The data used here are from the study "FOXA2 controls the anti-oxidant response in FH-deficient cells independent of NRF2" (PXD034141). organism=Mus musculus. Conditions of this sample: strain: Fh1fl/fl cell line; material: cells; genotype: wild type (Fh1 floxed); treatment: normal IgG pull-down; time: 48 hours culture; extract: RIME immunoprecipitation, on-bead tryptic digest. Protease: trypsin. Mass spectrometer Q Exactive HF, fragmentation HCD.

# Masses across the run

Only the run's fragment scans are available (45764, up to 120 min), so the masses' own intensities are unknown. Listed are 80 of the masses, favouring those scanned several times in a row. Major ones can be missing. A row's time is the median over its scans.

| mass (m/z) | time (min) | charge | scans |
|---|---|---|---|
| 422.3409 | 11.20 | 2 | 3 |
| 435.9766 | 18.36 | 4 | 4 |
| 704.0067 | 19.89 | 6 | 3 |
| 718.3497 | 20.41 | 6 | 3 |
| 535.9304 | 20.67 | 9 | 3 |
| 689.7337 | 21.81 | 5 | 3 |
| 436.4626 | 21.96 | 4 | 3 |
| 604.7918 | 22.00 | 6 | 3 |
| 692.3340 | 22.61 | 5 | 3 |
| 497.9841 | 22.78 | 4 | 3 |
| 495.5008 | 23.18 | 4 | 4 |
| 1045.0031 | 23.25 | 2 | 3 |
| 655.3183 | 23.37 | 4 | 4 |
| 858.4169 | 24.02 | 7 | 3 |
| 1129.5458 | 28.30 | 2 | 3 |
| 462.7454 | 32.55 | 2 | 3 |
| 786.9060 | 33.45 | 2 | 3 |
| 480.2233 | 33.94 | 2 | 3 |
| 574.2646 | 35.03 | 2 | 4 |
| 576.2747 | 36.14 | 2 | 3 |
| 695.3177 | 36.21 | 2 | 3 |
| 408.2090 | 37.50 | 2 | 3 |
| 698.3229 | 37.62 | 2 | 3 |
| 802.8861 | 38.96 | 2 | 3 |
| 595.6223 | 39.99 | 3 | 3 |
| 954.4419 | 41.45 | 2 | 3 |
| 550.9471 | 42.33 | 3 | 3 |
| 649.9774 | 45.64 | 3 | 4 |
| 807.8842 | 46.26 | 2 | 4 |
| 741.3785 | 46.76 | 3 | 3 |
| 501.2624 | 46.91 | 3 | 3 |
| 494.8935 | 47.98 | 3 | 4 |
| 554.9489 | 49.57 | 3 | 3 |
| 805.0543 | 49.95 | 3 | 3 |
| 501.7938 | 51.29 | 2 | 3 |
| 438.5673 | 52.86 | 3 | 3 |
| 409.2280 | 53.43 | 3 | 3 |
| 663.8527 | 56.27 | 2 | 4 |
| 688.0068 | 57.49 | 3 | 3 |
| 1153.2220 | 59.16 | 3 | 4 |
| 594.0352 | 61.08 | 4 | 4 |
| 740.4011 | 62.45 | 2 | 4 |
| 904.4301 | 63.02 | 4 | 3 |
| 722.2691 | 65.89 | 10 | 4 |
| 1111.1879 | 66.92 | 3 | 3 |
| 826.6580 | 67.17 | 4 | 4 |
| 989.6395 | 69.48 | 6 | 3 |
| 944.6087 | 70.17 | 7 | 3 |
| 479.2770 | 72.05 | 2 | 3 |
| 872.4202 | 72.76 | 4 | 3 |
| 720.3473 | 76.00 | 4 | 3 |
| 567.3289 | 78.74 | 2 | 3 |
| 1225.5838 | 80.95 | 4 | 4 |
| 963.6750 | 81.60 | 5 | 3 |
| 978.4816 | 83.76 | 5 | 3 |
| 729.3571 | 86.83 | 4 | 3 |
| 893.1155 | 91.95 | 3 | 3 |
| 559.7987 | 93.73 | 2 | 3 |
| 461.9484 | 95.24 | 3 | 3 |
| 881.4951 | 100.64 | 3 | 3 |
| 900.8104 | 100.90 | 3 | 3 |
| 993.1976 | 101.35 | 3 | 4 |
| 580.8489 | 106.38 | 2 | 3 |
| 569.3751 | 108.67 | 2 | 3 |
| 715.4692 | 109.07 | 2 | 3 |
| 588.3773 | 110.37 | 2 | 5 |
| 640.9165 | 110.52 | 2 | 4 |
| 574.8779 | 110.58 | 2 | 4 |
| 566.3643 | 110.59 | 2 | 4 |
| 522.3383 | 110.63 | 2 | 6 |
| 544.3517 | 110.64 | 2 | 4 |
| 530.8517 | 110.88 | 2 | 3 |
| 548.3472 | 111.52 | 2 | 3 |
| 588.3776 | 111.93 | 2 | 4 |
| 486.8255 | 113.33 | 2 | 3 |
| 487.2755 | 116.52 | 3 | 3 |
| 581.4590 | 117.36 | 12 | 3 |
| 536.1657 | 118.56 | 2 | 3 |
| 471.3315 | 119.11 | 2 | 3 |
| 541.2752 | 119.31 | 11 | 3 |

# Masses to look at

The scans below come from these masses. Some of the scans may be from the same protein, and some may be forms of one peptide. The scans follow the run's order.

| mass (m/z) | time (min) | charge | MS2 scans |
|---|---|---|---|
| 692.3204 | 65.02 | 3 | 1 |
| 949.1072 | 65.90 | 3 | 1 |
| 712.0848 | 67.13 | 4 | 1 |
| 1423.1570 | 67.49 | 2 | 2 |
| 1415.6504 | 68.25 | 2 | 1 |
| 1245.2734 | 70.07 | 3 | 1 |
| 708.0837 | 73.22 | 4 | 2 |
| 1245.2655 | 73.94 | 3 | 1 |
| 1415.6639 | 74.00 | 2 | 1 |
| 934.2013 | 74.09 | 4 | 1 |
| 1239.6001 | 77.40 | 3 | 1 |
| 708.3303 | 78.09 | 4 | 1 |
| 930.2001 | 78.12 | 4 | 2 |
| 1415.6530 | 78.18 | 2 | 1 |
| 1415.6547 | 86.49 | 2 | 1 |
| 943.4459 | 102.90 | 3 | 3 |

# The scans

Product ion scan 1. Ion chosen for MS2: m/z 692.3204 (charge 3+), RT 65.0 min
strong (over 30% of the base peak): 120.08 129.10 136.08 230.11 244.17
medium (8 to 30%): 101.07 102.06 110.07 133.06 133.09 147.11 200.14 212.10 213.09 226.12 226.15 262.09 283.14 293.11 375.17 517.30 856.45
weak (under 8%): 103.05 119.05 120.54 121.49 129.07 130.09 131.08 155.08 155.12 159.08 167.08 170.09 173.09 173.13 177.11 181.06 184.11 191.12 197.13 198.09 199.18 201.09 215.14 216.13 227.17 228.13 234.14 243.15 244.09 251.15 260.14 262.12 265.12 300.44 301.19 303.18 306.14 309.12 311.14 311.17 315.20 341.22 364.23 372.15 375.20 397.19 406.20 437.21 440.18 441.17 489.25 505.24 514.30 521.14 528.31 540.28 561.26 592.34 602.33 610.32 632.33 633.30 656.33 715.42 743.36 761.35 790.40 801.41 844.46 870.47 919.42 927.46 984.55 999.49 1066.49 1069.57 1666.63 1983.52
Fragment ions: 133.06 = y1 +N; 230.11 = y2 +P; 262.12 = b2 +FN; 505.24 = b4 +KD; 633.30 = b5 +Q; 761.35 = b6 +Q; 919.42 = b8 +SA; 1066.49 = b9 +F; 212.10 = y2-H2O; 213.09 = y2-NH3; 540.28 = y5-CH4SO; 306.14 = int(SAF); 341.22 = int(ILN); 372.15 = int(DQQ); 375.17 = int(LNM[Oxidation]); 406.20 = int(YEI); 440.18 = int(FYE); 101.07 = imm(Q); 102.06 = imm(E); 120.08 = imm(F); 136.08 = imm(Y)
Proposed peptides:
1. FNKDQQSAFYEILNM[Oxidation]PN: almost certain, 99%

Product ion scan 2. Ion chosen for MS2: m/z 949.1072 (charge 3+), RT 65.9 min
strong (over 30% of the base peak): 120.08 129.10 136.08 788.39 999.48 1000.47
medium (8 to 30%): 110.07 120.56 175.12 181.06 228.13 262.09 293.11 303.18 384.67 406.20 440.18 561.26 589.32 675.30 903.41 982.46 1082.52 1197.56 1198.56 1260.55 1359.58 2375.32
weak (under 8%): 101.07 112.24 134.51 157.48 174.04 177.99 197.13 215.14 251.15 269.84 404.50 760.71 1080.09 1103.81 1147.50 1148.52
Fragment ions: 175.12 = y1 +R; 303.18 = y2 +Q; 561.26 = y4 +EE; 675.30 = y5 +N; 788.39 = y6 +L; 903.41 = y7 +N[Deamidated]; 1000.47 = y8 +P; 1147.50 = y9 +M[Oxidation]; 999.48 = y16^2; 982.46 = y8-H2O; 1198.56 = b20-H2O^2; 228.13 = int(LN); 262.09 = int(NM[Oxidation]); 293.11 = int(YE); 440.18 = int(FYE); 101.07 = imm(Q); 120.08 = imm(F); 136.08 = imm(Y)
Proposed peptides:
1. FNKDQQSAFYEILNM[Oxidation]PN[Deamidated]LNEEQR: less likely, 35%
2. FN[Deamidated]KDQQSAFYEILNM[Oxidation]PNLNEEQR: less likely, 30%
3. FNKDQQ[Deamidated]SAFYEILNM[Oxidation]PNLNEEQR: less likely, 10%
4. FNKDQ[Deamidated]QSAFYEILNM[Oxidation]PNLNEEQR: less likely, 10%
5. another sequence or form: less likely, 15%
The site of the modification is ambiguous.

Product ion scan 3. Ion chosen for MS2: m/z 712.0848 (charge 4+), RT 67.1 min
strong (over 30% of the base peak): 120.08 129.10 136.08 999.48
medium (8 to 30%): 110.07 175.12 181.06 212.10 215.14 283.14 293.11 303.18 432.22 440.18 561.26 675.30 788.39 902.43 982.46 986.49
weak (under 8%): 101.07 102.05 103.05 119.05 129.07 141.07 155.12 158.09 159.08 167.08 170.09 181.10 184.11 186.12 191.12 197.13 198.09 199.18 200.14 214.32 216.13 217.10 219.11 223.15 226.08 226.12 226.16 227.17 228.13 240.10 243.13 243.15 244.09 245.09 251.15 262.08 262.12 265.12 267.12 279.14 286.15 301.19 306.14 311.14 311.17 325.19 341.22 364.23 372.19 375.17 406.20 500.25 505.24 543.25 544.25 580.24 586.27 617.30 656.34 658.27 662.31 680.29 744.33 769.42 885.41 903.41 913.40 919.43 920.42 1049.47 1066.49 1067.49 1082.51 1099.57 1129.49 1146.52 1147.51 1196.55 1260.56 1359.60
Fragment ions: 175.12 = y1 +R; 303.18 = y2 +Q; 432.22 = y3 +E; 561.26 = y4 +E; 675.30 = y5 +N; 788.39 = y6 +L; 902.43 = y7 +N; 999.48 = y8 +P; 500.25 = y8^2; 1146.52 = y9 +M[Oxidation]; 1260.56 = y10 +N; 262.12 = b2 +FN; 505.24 = b4 +KD; 919.43 = b8; 1066.49 = b9 +F; 158.09 = y1-NH3; 286.15 = y2-NH3; 543.25 = y4-H2O; 658.27 = y5-NH3; 885.41 = y7-NH3; 982.46 = y8-NH3; 1129.49 = y9-NH3; 1196.55 = y10-CH4SO; 245.09 = b2-NH3; 744.33 = b6-NH3; 1049.47 = b9-NH3; 141.07 = int(SA-H2O); 159.08 = int(SA); 184.11 = int(PN-CO); 191.12 = int(AF-CO); 199.18 = int(IL-CO); 200.14 = int(LN-CO); 212.10 = int(PN); 215.14 = int(EI-CO); 219.11 = int(AF); 227.17 = int(IL); 228.13 = int(LN); 243.13 = int(EI); 243.15 = int(NK); 244.09 = int(DQ); 262.08 = int(NM[Oxidation]); 265.12 = int(YE-CO); 283.14 = int(FY-CO); 293.11 = int(YE); 306.14 = int(SAF); 311.14 = int(FY); 325.19 = int(PNL); 341.22 = int(ILN); 372.19 = int(KDQ); 375.17 = int(LNM[Oxidation]); 406.20 = int(YEI); 440.18 = int(FYE); 101.07 = imm(Q); 102.05 = imm(E); 120.08 = imm(F); 136.08 = imm(Y); 1067.49 = b9+i
Proposed peptides:
1. FNKDQQSAFYEILNM[Oxidation]PNLNEEQR with an M+1 precursor: about even, 45%
2. FNKDQQ[Deamidated]SAFYEILNM[Oxidation]PNLNEEQR: less likely, 20%
3. FNKDQ[Deamidated]QSAFYEILNM[Oxidation]PNLNEEQR: less likely, 15%
4. another sequence or form: less likely, 20%

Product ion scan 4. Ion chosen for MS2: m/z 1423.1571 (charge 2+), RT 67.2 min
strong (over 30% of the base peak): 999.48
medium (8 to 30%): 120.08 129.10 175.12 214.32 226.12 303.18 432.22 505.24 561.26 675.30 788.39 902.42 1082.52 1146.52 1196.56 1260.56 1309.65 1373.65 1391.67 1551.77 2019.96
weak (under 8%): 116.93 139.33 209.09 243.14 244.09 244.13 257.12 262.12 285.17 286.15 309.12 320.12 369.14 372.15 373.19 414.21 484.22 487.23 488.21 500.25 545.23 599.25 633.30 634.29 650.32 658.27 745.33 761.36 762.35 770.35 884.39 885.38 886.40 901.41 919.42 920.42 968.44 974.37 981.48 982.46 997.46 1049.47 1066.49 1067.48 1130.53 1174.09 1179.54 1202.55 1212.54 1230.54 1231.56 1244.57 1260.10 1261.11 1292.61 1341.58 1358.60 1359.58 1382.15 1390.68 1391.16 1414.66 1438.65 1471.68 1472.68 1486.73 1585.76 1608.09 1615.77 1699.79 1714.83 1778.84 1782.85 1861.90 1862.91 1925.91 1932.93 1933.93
Relative to scan 1, the neutral mass is about 770.36 Da heavier. The peaks in common include that scan's b2, b4 and b5.
Fragment ions: 175.12 = y1 +R; 303.18 = y2 +Q; 432.22 = y3 +E; 561.26 = y4 +E; 675.30 = y5 +N; 788.39 = y6 +L; 999.48 = y8 +PN; 1146.52 = y9 +M[Oxidation]; 1260.56 = y10 +N; 1373.65 = y11 +L; 1486.73 = y12 +I; 1615.77 = y13 +E; 1778.84 = y14 +Y; 1925.91 = y15 +F; 1292.61 = y21^2; 262.12 = b2 +FN; 505.24 = b4 +KD; 633.30 = b5 +Q; 762.35 = b6 +Q[Deamidated]; 920.42 = b8 +SA; 1067.48 = b9 +F; 1230.54 = b10 +Y; 1359.58 = b11 +E; 1585.76 = b13 +IL; 1699.79 = b14 +N; 285.17 = y2-H2O; 286.15 = y2-NH3; 414.21 = y3-H2O; 658.27 = y5-NH3; 981.48 = y8-H2O; 982.46 = y8-NH3; 1082.52 = y9-CH4SO; 1196.56 = y10-CH4SO; 1309.65 = y11-CH4SO; 1551.77 = y13-CH4SO; 1714.83 = y14-CH4SO; 1861.90 = y15-CH4SO; 1932.93 = y16-CH4SO; 373.19 = b3-NH3; 487.23 = b4-H2O; 488.21 = b4-NH3; 1049.47 = b9-H2O; 1212.54 = b10-H2O; 1341.58 = b11-H2O; 1202.55 = a10; 1391.16 = precursor-CH4SO^2; 243.14 = int(NK); 244.09 = int(DQ); 244.13 = int(KD); 120.08 = imm(F); 1391.67 = precursor-CH4SO^2+i; 1862.91 = y15-CH4SO+i; 1933.93 = y16-CH4SO+i
Proposed peptides:
1. FNKDQQ[Deamidated]SAFYEILNM[Oxidation]PNLNEEQR: more likely than not, 65%
2. FNKDQ[Deamidated]QSAFYEILNM[Oxidation]PNLNEEQR: less likely, 10%
3. another sequence or form: less likely, 25%
The site of the modification is ambiguous.

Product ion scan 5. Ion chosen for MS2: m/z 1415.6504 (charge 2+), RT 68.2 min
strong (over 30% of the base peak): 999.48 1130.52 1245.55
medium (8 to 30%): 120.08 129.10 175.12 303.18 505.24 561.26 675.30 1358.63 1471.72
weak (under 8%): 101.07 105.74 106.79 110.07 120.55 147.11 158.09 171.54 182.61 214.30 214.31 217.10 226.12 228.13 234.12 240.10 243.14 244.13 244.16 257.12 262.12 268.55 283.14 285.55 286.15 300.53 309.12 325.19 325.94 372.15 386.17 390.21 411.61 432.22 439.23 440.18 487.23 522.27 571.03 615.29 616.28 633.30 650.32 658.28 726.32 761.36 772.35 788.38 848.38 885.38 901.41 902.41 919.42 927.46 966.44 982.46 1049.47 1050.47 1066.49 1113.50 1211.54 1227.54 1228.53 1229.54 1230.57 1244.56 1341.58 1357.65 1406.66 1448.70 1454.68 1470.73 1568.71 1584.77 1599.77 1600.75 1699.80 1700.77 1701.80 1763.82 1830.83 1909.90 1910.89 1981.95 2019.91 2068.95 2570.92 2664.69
Fragment ions: 175.12 = y1 +R; 303.18 = y2 +Q; 432.22 = y3 +E; 561.26 = y4 +E; 675.30 = y5 +N; 788.38 = y6 +L; 999.48 = y8 +PN; 1130.52 = y9 +M; 1245.55 = y10 +N[Deamidated]; 1358.63 = y11 +L; 1471.72 = y12 +I; 1600.75 = y13 +E; 1763.82 = y14 +Y; 1910.89 = y15 +F; 2068.95 = y17 +SA; 262.12 = b2 +FN; 390.21 = b3 +K; 505.24 = b4 +D; 633.30 = b5 +Q; 761.36 = b6 +Q; 848.38 = b7 +S; 919.42 = b8 +A; 1066.49 = b9 +F; 1584.77 = b13; 1699.80 = b14 +N[Deamidated]; 1830.83 = b15 +M; 158.09 = y1-NH3; 286.15 = y2-NH3; 658.28 = y5-NH3; 982.46 = y8-NH3; 1113.50 = y9-NH3; 1227.54 = y10-H2O; 1228.53 = y10-NH3; 487.23 = b4-H2O; 615.29 = b5-H2O; 616.28 = b5-NH3; 901.41 = b8-H2O; 1049.47 = b9-NH3; 1211.54 = b10-H2O; 1341.58 = b11-NH3; 234.12 = a2; 228.13 = int(NL); 243.14 = int(NK); 244.13 = int(KD); 257.12 = int(QQ); 325.19 = int(PNL); 372.15 = int(DQQ); 439.23 = int(PNLN); 440.18 = int(FYE); 101.07 = imm(Q); 120.08 = imm(F); 902.41 = b8-H2O+i; 1050.47 = b9-NH3+i; 1229.54 = y10-NH3+i
Proposed peptides:
1. FNKDQQSAFYEILN[Deamidated]MPNLNEEQR with an M+1 precursor: highly likely, 90%

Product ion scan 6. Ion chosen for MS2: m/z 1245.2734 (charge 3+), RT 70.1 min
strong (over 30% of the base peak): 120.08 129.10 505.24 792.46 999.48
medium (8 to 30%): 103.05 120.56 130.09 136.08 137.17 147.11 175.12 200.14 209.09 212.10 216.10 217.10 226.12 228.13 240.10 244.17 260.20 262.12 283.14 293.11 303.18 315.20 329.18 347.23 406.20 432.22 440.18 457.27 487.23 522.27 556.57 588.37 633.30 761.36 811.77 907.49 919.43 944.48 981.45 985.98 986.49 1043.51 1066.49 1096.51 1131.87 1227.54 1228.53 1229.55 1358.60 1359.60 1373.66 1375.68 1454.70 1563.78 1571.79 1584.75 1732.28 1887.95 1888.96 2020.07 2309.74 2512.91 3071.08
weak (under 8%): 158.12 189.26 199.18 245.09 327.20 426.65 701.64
Fragment ions: 147.11 = y1 +K; 260.20 = y2 +L; 347.23 = y3 +S; 588.37 = y5 +IQ; 792.46 = y7 +GF; 907.49 = y8 +N[Deamidated]; 1563.78 = y13; 1887.95 = y16 +PNL; 944.48 = y16^2; 262.12 = b2 +FN; 505.24 = b4 +KD; 633.30 = b5 +Q; 761.36 = b6 +Q; 919.43 = b8 +SA; 1066.49 = b9 +F; 1229.55 = b10 +Y; 1358.60 = b11 +E; 1584.75 = b13 +IL; 129.10 = y1-H2O; 130.09 = y1-NH3; 457.27 = y4-H2O; 245.09 = b2-NH3; 487.23 = b4-H2O; 200.14 = int(LN-CO); 212.10 = int(PN); 216.10 = int(QS); 228.13 = int(LN); 293.11 = int(YE); 329.18 = int(IQS); 406.20 = int(YEI); 440.18 = int(FYE); 120.08 = imm(F); 136.08 = imm(Y); 1359.60 = b11+i; 1888.96 = y16+i
Proposed peptides:
1. FNKDQQSAFYEILNM[Oxidation]PNLNEEQRN[Deamidated]GFIQSLK with an M+1 precursor: highly likely, 85%
2. FNKDQQSAFYEILN[Deamidated]M[Oxidation]PNLNEEQRN[Deamidated]GFIQSLK: less likely, 5%
Deamidation and a 13C precursor both add about 1 Da.

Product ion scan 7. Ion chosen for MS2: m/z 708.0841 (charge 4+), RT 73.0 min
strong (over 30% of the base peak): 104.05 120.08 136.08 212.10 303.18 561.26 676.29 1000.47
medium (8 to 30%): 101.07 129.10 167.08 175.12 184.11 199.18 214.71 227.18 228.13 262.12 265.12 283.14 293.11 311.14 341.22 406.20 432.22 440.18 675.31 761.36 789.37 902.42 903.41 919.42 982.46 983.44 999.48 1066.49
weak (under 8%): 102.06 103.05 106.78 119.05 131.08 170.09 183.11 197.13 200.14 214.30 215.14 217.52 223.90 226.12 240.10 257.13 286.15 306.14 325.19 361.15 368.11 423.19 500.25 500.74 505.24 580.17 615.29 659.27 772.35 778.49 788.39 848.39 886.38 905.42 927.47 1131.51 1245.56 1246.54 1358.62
Compared with scan 1, the neutral mass is about 754.37 Da heavier. Recurring here: scan 1's b2, b4, b6, b8 and b9.
Fragment ions: 175.12 = y1 +R; 303.18 = y2 +Q; 432.22 = y3 +E; 561.26 = y4 +E; 676.29 = y5 +N[Deamidated]; 789.37 = y6 +L; 903.41 = y7 +N; 1000.47 = y8 +P; 500.74 = y8^2; 1131.51 = y9 +M; 1245.56 = y10 +N; 262.12 = b2 +FN; 505.24 = b4 +KD; 761.36 = b6 +QQ; 848.39 = b7 +S; 919.42 = b8 +A; 1066.49 = b9 +F; 615.29 = b10^2 +Y; 286.15 = y2-NH3; 659.27 = y5-NH3; 886.38 = y7-NH3; 982.46 = y8-H2O; 983.44 = y8-NH3; 184.11 = int(PN-CO); 199.18 = int(IL-CO); 200.14 = int(LN-CO); 212.10 = int(PN); 227.18 = int(IL); 228.13 = int(LN); 257.13 = int(QQ); 265.12 = int(YE-CO); 283.14 = int(FY-CO); 293.11 = int(YE); 306.14 = int(SAF); 311.14 = int(FY); 325.19 = int(PNL); 341.22 = int(ILN); 406.20 = int(YEI); 440.18 = int(FYE); 500.25 = int(KDQQ); 101.07 = imm(Q); 102.06 = imm(E); 104.05 = imm(M); 120.08 = imm(F); 136.08 = imm(Y)
Proposed peptides:
1. FNKDQQSAFYEILNMPNLN[Deamidated]EEQR: almost certain, 98%

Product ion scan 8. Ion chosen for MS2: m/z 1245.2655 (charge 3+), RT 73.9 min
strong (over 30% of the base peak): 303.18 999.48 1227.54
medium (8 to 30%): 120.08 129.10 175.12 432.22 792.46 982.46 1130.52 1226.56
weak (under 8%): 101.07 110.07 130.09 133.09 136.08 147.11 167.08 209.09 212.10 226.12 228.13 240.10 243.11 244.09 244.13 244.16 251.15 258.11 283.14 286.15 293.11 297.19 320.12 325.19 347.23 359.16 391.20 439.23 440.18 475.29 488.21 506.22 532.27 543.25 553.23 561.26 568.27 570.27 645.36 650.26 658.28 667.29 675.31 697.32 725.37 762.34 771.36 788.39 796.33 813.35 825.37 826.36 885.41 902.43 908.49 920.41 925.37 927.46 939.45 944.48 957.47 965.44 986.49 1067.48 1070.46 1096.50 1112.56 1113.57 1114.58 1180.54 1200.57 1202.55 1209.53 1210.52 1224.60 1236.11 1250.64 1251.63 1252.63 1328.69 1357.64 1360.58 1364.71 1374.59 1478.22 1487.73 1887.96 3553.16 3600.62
Fragment ions: 147.11 = y1 +K; 347.23 = y3 +SL; 475.29 = y4 +Q; 792.46 = y7 +GFI; 725.37 = y12^2; 1887.96 = y16; 944.48 = y16^2; 1252.63 = y21^2; 391.20 = b3 +FN[Deamidated]K; 506.22 = b4 +D; 762.34 = b6 +QQ; 920.41 = b8 +SA; 1067.48 = b9 +F; 129.10 = y1-H2O; 130.09 = y1-NH3; 1478.22 = y25-NH3^2; 488.21 = b4-H2O; 101.07 = imm(Q); 120.08 = imm(F); 136.08 = imm(Y)
Proposed peptides:
1. FN[Deamidated]KDQQSAFYEILNM[Oxidation]PNLNEEQRN[Deamidated]GFIQSLK: highly likely, 85%
2. another sequence or form: less likely, 15%

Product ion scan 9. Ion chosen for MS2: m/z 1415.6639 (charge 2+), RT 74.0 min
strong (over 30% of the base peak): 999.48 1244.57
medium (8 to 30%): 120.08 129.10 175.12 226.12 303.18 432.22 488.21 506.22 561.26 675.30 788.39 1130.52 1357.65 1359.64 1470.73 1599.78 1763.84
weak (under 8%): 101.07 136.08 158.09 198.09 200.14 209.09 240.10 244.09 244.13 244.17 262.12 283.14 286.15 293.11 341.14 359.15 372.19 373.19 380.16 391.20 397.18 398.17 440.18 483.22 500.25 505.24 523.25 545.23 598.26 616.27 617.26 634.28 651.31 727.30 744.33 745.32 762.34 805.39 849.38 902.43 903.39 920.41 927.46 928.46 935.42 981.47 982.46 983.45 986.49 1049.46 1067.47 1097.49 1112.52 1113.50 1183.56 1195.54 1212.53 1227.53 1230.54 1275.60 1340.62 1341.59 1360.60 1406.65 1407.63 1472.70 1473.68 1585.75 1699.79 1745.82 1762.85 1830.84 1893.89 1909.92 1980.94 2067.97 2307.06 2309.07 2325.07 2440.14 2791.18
Fragment ions: 175.12 = y1 +R; 303.18 = y2 +Q; 432.22 = y3 +E; 561.26 = y4 +E; 675.30 = y5 +N; 788.39 = y6 +L; 902.43 = y7 +N; 999.48 = y8 +P; 1130.52 = y9 +M; 1244.57 = y10 +N; 1357.65 = y11 +L; 1470.73 = y12 +I; 1599.78 = y13 +E; 1762.85 = y14 +Y; 1909.92 = y15 +F; 1980.94 = y16 +A; 2067.97 = y17 +S; 391.20 = b3 +FN[Deamidated]K; 506.22 = b4 +D; 634.28 = b5 +Q; 762.34 = b6 +Q; 849.38 = b7 +S; 920.41 = b8 +A; 1067.47 = b9 +F; 1230.54 = b10 +Y; 1585.75 = b13 +EIL; 1699.79 = b14 +N; 1830.84 = b15 +M; 158.09 = y1-NH3; 286.15 = y2-NH3; 981.47 = y8-H2O; 982.46 = y8-NH3; 1112.52 = y9-H2O; 1113.50 = y9-NH3; 1227.53 = y10-NH3; 1340.62 = y11-NH3; 1745.82 = y14-NH3; 2307.06 = y19-NH3; 1275.60 = y21-NH3^2; 373.19 = b3-H2O; 488.21 = b4-H2O; 616.27 = b5-H2O; 617.26 = b5-NH3; 744.33 = b6-H2O; 745.32 = b6-NH3; 903.39 = b8-NH3; 1049.46 = b9-H2O; 1212.53 = b10-H2O; 1406.65 = precursor-NH3^2; 244.09 = int(DQ); 244.13 = int(N[Deamidated]K); 293.11 = int(YE); 359.15 = int(N[Deamidated]KD); 372.19 = int(KDQ); 440.18 = int(FYE); 500.25 = int(KDQQ); 101.07 = imm(Q); 120.08 = imm(F); 136.08 = imm(Y); 1763.84 = y14+i
Proposed peptides:
1. FN[Deamidated]KDQQSAFYEILNMPNLNEEQR with an M+1 precursor: more likely than not, 65%
2. FNKDQ[Deamidated]QSAFYEILNMPNLNEEQR with an M+1 precursor: less likely, 25%

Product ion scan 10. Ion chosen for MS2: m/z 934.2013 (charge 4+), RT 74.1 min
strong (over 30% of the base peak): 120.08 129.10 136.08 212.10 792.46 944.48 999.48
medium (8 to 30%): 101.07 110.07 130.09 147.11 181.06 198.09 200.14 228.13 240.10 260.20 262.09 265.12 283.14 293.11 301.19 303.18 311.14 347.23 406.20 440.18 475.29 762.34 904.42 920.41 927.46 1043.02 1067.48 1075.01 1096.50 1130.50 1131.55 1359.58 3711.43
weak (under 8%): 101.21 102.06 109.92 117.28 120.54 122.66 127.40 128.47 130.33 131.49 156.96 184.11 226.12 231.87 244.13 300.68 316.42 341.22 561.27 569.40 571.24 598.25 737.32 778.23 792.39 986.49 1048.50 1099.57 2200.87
Fragment ions: 147.11 = y1 +K; 260.20 = y2 +L; 347.23 = y3 +S; 475.29 = y4 +Q; 792.46 = y7 +GFI; 944.48 = y16^2; 1075.01 = y18^2 +NM[Oxidation]; 1131.55 = y19^2 +L; 762.34 = b6; 920.41 = b8 +SA; 1067.48 = b9 +F; 1359.58 = b11 +YE; 129.10 = y1-H2O; 130.09 = y1-NH3; 1043.02 = y18-CH4SO^2; 1099.57 = y19-CH4SO^2; 184.11 = int(PN-CO); 200.14 = int(LN-CO); 212.10 = int(PN); 228.13 = int(LN); 244.13 = int(N[Deamidated]K); 262.09 = int(NM[Oxidation]); 265.12 = int(YE-CO); 283.14 = int(FY-CO); 293.11 = int(YE); 311.14 = int(FY); 341.22 = int(ILN); 406.20 = int(YEI); 440.18 = int(FYE); 101.07 = imm(Q); 102.06 = imm(E); 120.08 = imm(F); 136.08 = imm(Y)
Proposed peptides:
1. FN[Deamidated]KDQQSAFYEILNM[Oxidation]PNLNEEQRN[Deamidated]GFIQSLK: about even, 45%
2. FNKDQ[Deamidated]QSAFYEILNM[Oxidation]PNLNEEQRN[Deamidated]GFIQSLK: less likely, 15%
3. FNKDQQ[Deamidated]SAFYEILNM[Oxidation]PNLNEEQRN[Deamidated]GFIQSLK: less likely, 15%
4. another sequence or form: less likely, 25%
The site of the modification is ambiguous.

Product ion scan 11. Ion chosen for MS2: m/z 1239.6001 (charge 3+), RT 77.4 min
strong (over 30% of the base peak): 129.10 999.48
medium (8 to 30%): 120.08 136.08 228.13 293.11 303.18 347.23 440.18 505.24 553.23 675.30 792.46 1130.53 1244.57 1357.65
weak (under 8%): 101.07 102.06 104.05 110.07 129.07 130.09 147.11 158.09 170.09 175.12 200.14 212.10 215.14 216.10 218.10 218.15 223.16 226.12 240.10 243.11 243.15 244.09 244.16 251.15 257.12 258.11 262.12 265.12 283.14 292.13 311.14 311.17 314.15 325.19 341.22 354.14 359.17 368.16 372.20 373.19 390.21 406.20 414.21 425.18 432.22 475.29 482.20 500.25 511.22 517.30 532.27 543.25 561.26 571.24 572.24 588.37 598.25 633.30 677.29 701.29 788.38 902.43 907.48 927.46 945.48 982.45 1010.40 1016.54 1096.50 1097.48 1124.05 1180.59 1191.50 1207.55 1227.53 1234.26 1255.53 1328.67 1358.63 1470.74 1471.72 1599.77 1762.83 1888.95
Relative to scan 8, the neutral mass is about 17.00 Da lighter. Shared peaks include scan 8's y1, y3, y4 and y7.
Fragment ions: 147.11 = y1 +K; 347.23 = y3 +SL; 475.29 = y4 +Q; 588.37 = y5 +I; 792.46 = y7 +GF; 907.48 = y8 +N[Deamidated]; 262.12 = b2 +FN; 390.21 = b3 +K; 505.24 = b4 +D; 633.30 = b5 +Q; 129.10 = y1-H2O; 130.09 = y1-NH3; 372.20 = b3-H2O; 373.19 = b3-NH3; 101.07 = imm(Q); 102.06 = imm(E); 104.05 = imm(M); 120.08 = imm(F); 136.08 = imm(Y)
Proposed peptides:
1. FNKDQQSAFYEILNMPNLNEEQRN[Deamidated]GFIQSLK: highly likely, 90%

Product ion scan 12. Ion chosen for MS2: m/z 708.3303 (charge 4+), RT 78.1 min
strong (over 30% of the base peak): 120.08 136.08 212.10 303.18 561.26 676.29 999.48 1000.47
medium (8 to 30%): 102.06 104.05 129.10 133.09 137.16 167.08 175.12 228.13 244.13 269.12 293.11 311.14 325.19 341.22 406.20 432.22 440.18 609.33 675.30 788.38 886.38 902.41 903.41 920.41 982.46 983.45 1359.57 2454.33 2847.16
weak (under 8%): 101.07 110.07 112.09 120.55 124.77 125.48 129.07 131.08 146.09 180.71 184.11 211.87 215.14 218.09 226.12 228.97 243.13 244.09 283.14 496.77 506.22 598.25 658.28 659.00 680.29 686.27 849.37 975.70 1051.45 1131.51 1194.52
Relative to scan 7, this peptide measures about 0.98 Da heavier. Shared peaks include scan 7's y1, y2, y3, y4, y7, y8 and y9. Moved by the same mass: scan 7's b4 to 506.22, b7 to 849.37, b8 to 920.41.
Fragment ions: 175.12 = y1 +R; 303.18 = y2 +Q; 432.22 = y3 +E; 561.26 = y4 +E; 675.30 = y5 +N; 788.38 = y6 +L; 903.41 = y7 +N[Deamidated]; 1000.47 = y8 +P; 1131.51 = y9 +M; 506.22 = b4; 849.37 = b7 +QQS; 920.41 = b8 +A; 1359.57 = b11 +FYE; 680.29 = b11^2; 658.28 = y5-NH3; 886.38 = y7-NH3; 982.46 = y8-H2O; 983.45 = y8-NH3; 902.41 = b8-H2O; 215.14 = int(EI-CO); 228.13 = int(LN); 243.13 = int(EI); 244.09 = int(DQ); 244.13 = int(N[Deamidated]K); 283.14 = int(FY-CO); 293.11 = int(YE); 311.14 = int(FY); 341.22 = int(ILN); 406.20 = int(YEI); 440.18 = int(FYE); 101.07 = imm(Q); 102.06 = imm(E); 104.05 = imm(M); 112.09 = imm(R-NH3); 120.08 = imm(F); 136.08 = imm(Y)
Proposed peptides:
1. FN[Deamidated]KDQQSAFYEILNMPN[Deamidated]LNEEQR: more likely than not, 80%
2. FN[Deamidated]KDQQSAFYEILNMPNLN[Deamidated]EEQR: less likely, 10%
The site of the modification is ambiguous.

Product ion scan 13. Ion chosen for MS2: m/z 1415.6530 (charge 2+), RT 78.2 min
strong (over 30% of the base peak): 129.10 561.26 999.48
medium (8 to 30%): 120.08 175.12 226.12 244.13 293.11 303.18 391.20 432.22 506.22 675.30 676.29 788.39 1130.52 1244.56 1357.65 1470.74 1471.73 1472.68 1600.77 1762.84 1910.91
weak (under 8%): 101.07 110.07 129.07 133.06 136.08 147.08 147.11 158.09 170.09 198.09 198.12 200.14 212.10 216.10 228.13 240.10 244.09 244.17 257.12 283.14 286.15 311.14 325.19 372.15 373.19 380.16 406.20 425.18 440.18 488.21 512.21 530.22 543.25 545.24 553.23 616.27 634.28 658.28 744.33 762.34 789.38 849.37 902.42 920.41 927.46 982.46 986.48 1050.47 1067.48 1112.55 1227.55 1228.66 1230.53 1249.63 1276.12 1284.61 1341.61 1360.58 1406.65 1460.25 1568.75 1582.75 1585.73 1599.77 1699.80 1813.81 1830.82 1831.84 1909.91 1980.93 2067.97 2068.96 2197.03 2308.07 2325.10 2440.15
Fragment ions: 175.12 = y1 +R; 303.18 = y2 +Q; 432.22 = y3 +E; 561.26 = y4 +E; 675.30 = y5 +N; 788.39 = y6 +L; 999.48 = y8 +PN; 1130.52 = y9 +M; 1244.56 = y10 +N; 1357.65 = y11 +L; 1470.74 = y12 +I; 1599.77 = y13 +E; 1762.84 = y14 +Y; 1909.91 = y15 +F; 1980.93 = y16 +A; 2067.97 = y17 +S; 1341.61 = y22^2; 391.20 = b3 +FN[Deamidated]K; 506.22 = b4 +D; 634.28 = b5 +Q; 762.34 = b6 +Q; 849.37 = b7 +S; 920.41 = b8 +A; 1067.48 = b9 +F; 1230.53 = b10 +Y; 1699.80 = b14; 1830.82 = b15 +M; 158.09 = y1-NH3; 286.15 = y2-NH3; 543.25 = y4-H2O; 658.28 = y5-NH3; 982.46 = y8-NH3; 1227.55 = y10-NH3; 1582.75 = y13-NH3; 373.19 = b3-H2O; 488.21 = b4-H2O; 616.27 = b5-H2O; 744.33 = b6-H2O; 1813.81 = b15-NH3; 1406.65 = precursor-NH3^2; 198.09 = int(QS-H2O); 200.14 = int(LN-CO); 212.10 = int(PN); 216.10 = int(QS); 228.13 = int(LN); 244.09 = int(DQ); 244.13 = int(N[Deamidated]K); 257.12 = int(QQ); 283.14 = int(FY-CO); 293.11 = int(YE); 311.14 = int(FY); 325.19 = int(PNL); 372.15 = int(DQQ); 406.20 = int(YEI); 440.18 = int(FYE); 101.07 = imm(Q); 120.08 = imm(F); 136.08 = imm(Y); 1471.73 = y12+i; 1600.77 = y13+i; 1910.91 = y15+i; 2068.96 = y17+i
Proposed peptides:
1. FN[Deamidated]KDQQSAFYEILNMPNLNEEQR with an M+1 precursor: highly likely, 90%

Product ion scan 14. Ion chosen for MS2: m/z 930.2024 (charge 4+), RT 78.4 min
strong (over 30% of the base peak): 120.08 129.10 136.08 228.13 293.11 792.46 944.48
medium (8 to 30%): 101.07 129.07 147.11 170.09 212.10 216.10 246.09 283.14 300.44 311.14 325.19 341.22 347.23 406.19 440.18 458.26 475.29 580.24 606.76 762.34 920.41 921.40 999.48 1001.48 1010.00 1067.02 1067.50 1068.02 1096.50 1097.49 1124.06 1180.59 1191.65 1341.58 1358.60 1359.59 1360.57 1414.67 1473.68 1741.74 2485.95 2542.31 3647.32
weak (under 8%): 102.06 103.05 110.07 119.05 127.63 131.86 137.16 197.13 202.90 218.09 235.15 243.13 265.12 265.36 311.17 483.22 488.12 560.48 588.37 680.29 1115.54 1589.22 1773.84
Compared with scan 11, the neutral mass is about 1.00 Da heavier. The peaks in common include that scan's y1, y3, y4, y5 and y7.
Fragment ions: 147.11 = y1 +K; 347.23 = y3 +SL; 475.29 = y4 +Q; 588.37 = y5 +I; 792.46 = y7 +GF; 1191.65 = y10 +QRN[Deamidated]; 944.48 = y16^2; 1010.00 = y17^2 +M; 1067.02 = y18^2 +N; 762.34 = b6; 920.41 = b8 +SA; 1359.59 = b11 +FYE; 680.29 = b11^2; 129.10 = y1-H2O; 458.26 = y4-NH3; 1001.48 = y17-NH3^2; 606.76 = b10-H2O^2; 1341.58 = b11-H2O; 212.10 = int(PN); 216.10 = int(QS); 218.09 = int(NM-CO); 228.13 = int(LN); 243.13 = int(EI); 246.09 = int(NM); 265.12 = int(YE-CO); 283.14 = int(FY-CO); 293.11 = int(YE); 311.14 = int(FY); 325.19 = int(PNL); 341.22 = int(ILN); 406.19 = int(YEI); 440.18 = int(FYE); 101.07 = imm(Q); 102.06 = imm(E); 120.08 = imm(F); 136.08 = imm(Y)
Proposed peptides:
1. FN[Deamidated]KDQQSAFYEILNMPNLNEEQRN[Deamidated]GFIQSLK: about even, 50%
2. FNKDQ[Deamidated]QSAFYEILNMPNLNEEQRN[Deamidated]GFIQSLK: less likely, 15%
3. FNKDQQ[Deamidated]SAFYEILNMPNLNEEQRN[Deamidated]GFIQSLK: less likely, 15%
4. another sequence or form: less likely, 20%
The site of the modification is ambiguous.

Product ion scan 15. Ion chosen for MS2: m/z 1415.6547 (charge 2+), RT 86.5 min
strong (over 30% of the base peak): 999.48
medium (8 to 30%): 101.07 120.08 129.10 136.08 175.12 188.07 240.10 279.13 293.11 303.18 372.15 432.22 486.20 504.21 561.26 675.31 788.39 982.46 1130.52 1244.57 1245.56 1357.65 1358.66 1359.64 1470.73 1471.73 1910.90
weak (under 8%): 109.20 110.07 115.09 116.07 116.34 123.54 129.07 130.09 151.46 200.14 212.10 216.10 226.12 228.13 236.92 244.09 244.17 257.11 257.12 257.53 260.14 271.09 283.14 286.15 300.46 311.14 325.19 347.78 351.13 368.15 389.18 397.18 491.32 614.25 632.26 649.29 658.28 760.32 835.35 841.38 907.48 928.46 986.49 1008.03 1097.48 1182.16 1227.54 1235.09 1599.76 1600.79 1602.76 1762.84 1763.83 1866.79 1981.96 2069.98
Fragment ions: 175.12 = y1 +R; 303.18 = y2 +Q; 432.22 = y3 +E; 561.26 = y4 +E; 675.31 = y5 +N; 788.39 = y6 +L; 999.48 = y8 +PN; 1130.52 = y9 +M; 1244.57 = y10 +N; 1357.65 = y11 +L; 1470.73 = y12 +I; 1599.76 = y13 +E; 1762.84 = y14 +Y; 286.15 = y2-NH3; 658.28 = y5-NH3; 982.46 = y8-NH3; 1227.54 = y10-NH3; 200.14 = int(LN-CO); 212.10 = int(PN); 216.10 = int(QS); 228.13 = int(LN); 244.09 = int(DQ); 257.12 = int(QQ); 283.14 = int(FY-CO); 293.11 = int(YE); 311.14 = int(FY); 325.19 = int(PNL); 372.15 = int(DQQ); 101.07 = imm(Q); 120.08 = imm(F); 136.08 = imm(Y); 1245.56 = y10+i; 1471.73 = y12+i; 1763.83 = y14+i
Proposed peptides:
1. FN[Deamidated]KDQQSAFYEILNMPNLNEEQR with an M+1 precursor: about even, 45%
2. FN[Deamidated]KDQQ[Deamidated]SAFYEILNMPNLNEEQR: less likely, 15%
3. FN[Deamidated]KDQ[Deamidated]QSAFYEILNMPNLNEEQR: less likely, 15%
4. FNKDQ[Deamidated]Q[Deamidated]SAFYEILNMPNLNEEQR: less likely, 5%
5. another sequence or form: less likely, 20%

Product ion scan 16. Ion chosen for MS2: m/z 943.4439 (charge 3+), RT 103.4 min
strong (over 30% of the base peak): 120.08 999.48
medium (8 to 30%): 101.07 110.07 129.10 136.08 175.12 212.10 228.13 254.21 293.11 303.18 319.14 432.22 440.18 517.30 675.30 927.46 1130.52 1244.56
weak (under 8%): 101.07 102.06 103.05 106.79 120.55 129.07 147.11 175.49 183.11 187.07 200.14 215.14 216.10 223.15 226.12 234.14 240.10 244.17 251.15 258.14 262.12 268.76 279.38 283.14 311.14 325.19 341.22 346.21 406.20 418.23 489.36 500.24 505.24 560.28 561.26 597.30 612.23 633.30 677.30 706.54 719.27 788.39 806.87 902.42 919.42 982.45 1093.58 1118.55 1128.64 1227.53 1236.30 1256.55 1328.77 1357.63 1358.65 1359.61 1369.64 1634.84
Against scan 7, the neutral mass is about 1.00 Da lighter. The peaks in common include scan 7's b2, b4, b8, y1, y2, y3 and y4. Moved by the same mass, divided by the ion's charge: that scan's y5 to 675.30, y6 to 788.39, y7 to 902.42, y8 to 999.48, y8^2 to 500.24.
Fragment ions: 175.12 = y1 +R; 303.18 = y2 +Q; 432.22 = y3 +E; 561.26 = y4 +E; 675.30 = y5 +N; 788.39 = y6 +L; 902.42 = y7 +N; 999.48 = y8 +P; 500.24 = y8^2; 1130.52 = y9 +M; 1244.56 = y10 +N; 262.12 = b2 +FN; 505.24 = b4 +KD; 633.30 = b5 +Q; 919.42 = b8 +QSA; 982.45 = y8-NH3; 1227.53 = y10-NH3; 200.14 = int(LN-CO); 212.10 = int(PN); 216.10 = int(QS); 228.13 = int(LN); 283.14 = int(FY-CO); 293.11 = int(YE); 311.14 = int(FY); 325.19 = int(PNL); 341.22 = int(ILN); 406.20 = int(YEI); 440.18 = int(FYE); 101.07 = imm(Q); 102.06 = imm(E); 120.08 = imm(F); 136.08 = imm(Y)
Proposed peptides:
1. FNKDQQSAFYEILNMPNLNEEQR: almost certain, 99%

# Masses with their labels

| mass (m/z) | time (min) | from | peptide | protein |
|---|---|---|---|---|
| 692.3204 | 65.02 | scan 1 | FNKDQQSAFYEILNM[Oxidation]PN | spa of Staphylococcus aureus, a contaminant |
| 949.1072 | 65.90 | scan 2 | FNKDQQSAFYEILNM[Oxidation]PN[Deamidated]LNEEQR (site uncertain) | spa of Staphylococcus aureus, a contaminant |
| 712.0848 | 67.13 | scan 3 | FNKDQQSAFYEILNM[Oxidation]PNLNEEQR with an M+1 precursor (modification uncertain) | spa of Staphylococcus aureus, a contaminant |
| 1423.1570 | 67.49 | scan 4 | FNKDQQ[Deamidated]SAFYEILNM[Oxidation]PNLNEEQR (uncertain) | spa of Staphylococcus aureus, a contaminant, if the peptide is right |
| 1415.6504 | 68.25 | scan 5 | FNKDQQSAFYEILN[Deamidated]MPNLNEEQR with an M+1 precursor | spa of Staphylococcus aureus, a contaminant |
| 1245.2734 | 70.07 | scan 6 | FNKDQQSAFYEILNM[Oxidation]PNLNEEQRN[Deamidated]GFIQSLK with an M+1 precursor | spa of Staphylococcus aureus, a contaminant |
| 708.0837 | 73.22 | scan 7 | FNKDQQSAFYEILNMPNLN[Deamidated]EEQR | spa of Staphylococcus aureus, a contaminant |
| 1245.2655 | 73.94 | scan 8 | FN[Deamidated]KDQQSAFYEILNM[Oxidation]PNLNEEQRN[Deamidated]GFIQSLK | spa of Staphylococcus aureus, a contaminant |
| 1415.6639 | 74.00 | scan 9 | FN[Deamidated]KDQQSAFYEILNMPNLNEEQR with an M+1 precursor (uncertain) | spa of Staphylococcus aureus, a contaminant |
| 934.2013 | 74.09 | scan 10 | FN[Deamidated]KDQQSAFYEILNM[Oxidation]PNLNEEQRN[Deamidated]GFIQSLK (only a guess) | spa of Staphylococcus aureus, a contaminant, if the peptide is right |
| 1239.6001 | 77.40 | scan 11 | FNKDQQSAFYEILNMPNLNEEQRN[Deamidated]GFIQSLK | spa of Staphylococcus aureus, a contaminant |
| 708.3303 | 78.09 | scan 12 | FN[Deamidated]KDQQSAFYEILNMPN[Deamidated]LNEEQR (site uncertain) | spa of Staphylococcus aureus, a contaminant |
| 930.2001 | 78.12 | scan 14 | FN[Deamidated]KDQQSAFYEILNMPNLNEEQRN[Deamidated]GFIQSLK (site uncertain) | spa of Staphylococcus aureus, a contaminant |
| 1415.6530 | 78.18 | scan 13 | FN[Deamidated]KDQQSAFYEILNMPNLNEEQR with an M+1 precursor | spa of Staphylococcus aureus, a contaminant |
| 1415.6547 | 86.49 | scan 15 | FN[Deamidated]KDQQSAFYEILNMPNLNEEQR with an M+1 precursor (modification uncertain) | spa of Staphylococcus aureus, a contaminant |
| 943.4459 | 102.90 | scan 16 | FNKDQQSAFYEILNMPNLNEEQR | spa of Staphylococcus aureus, a contaminant |

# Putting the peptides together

- Scans 1, 2, 3, 5, 6, 7, 8, 9, 11, 12, 13, 14, 15 and 16: 3 peptides of Immunoglobulin G-binding protein A (spa, P38507, Staphylococcus aureus), a common contaminant. These scans cover residues 100-130 of its 508 residues. Scans 4 and 10 may belong here too.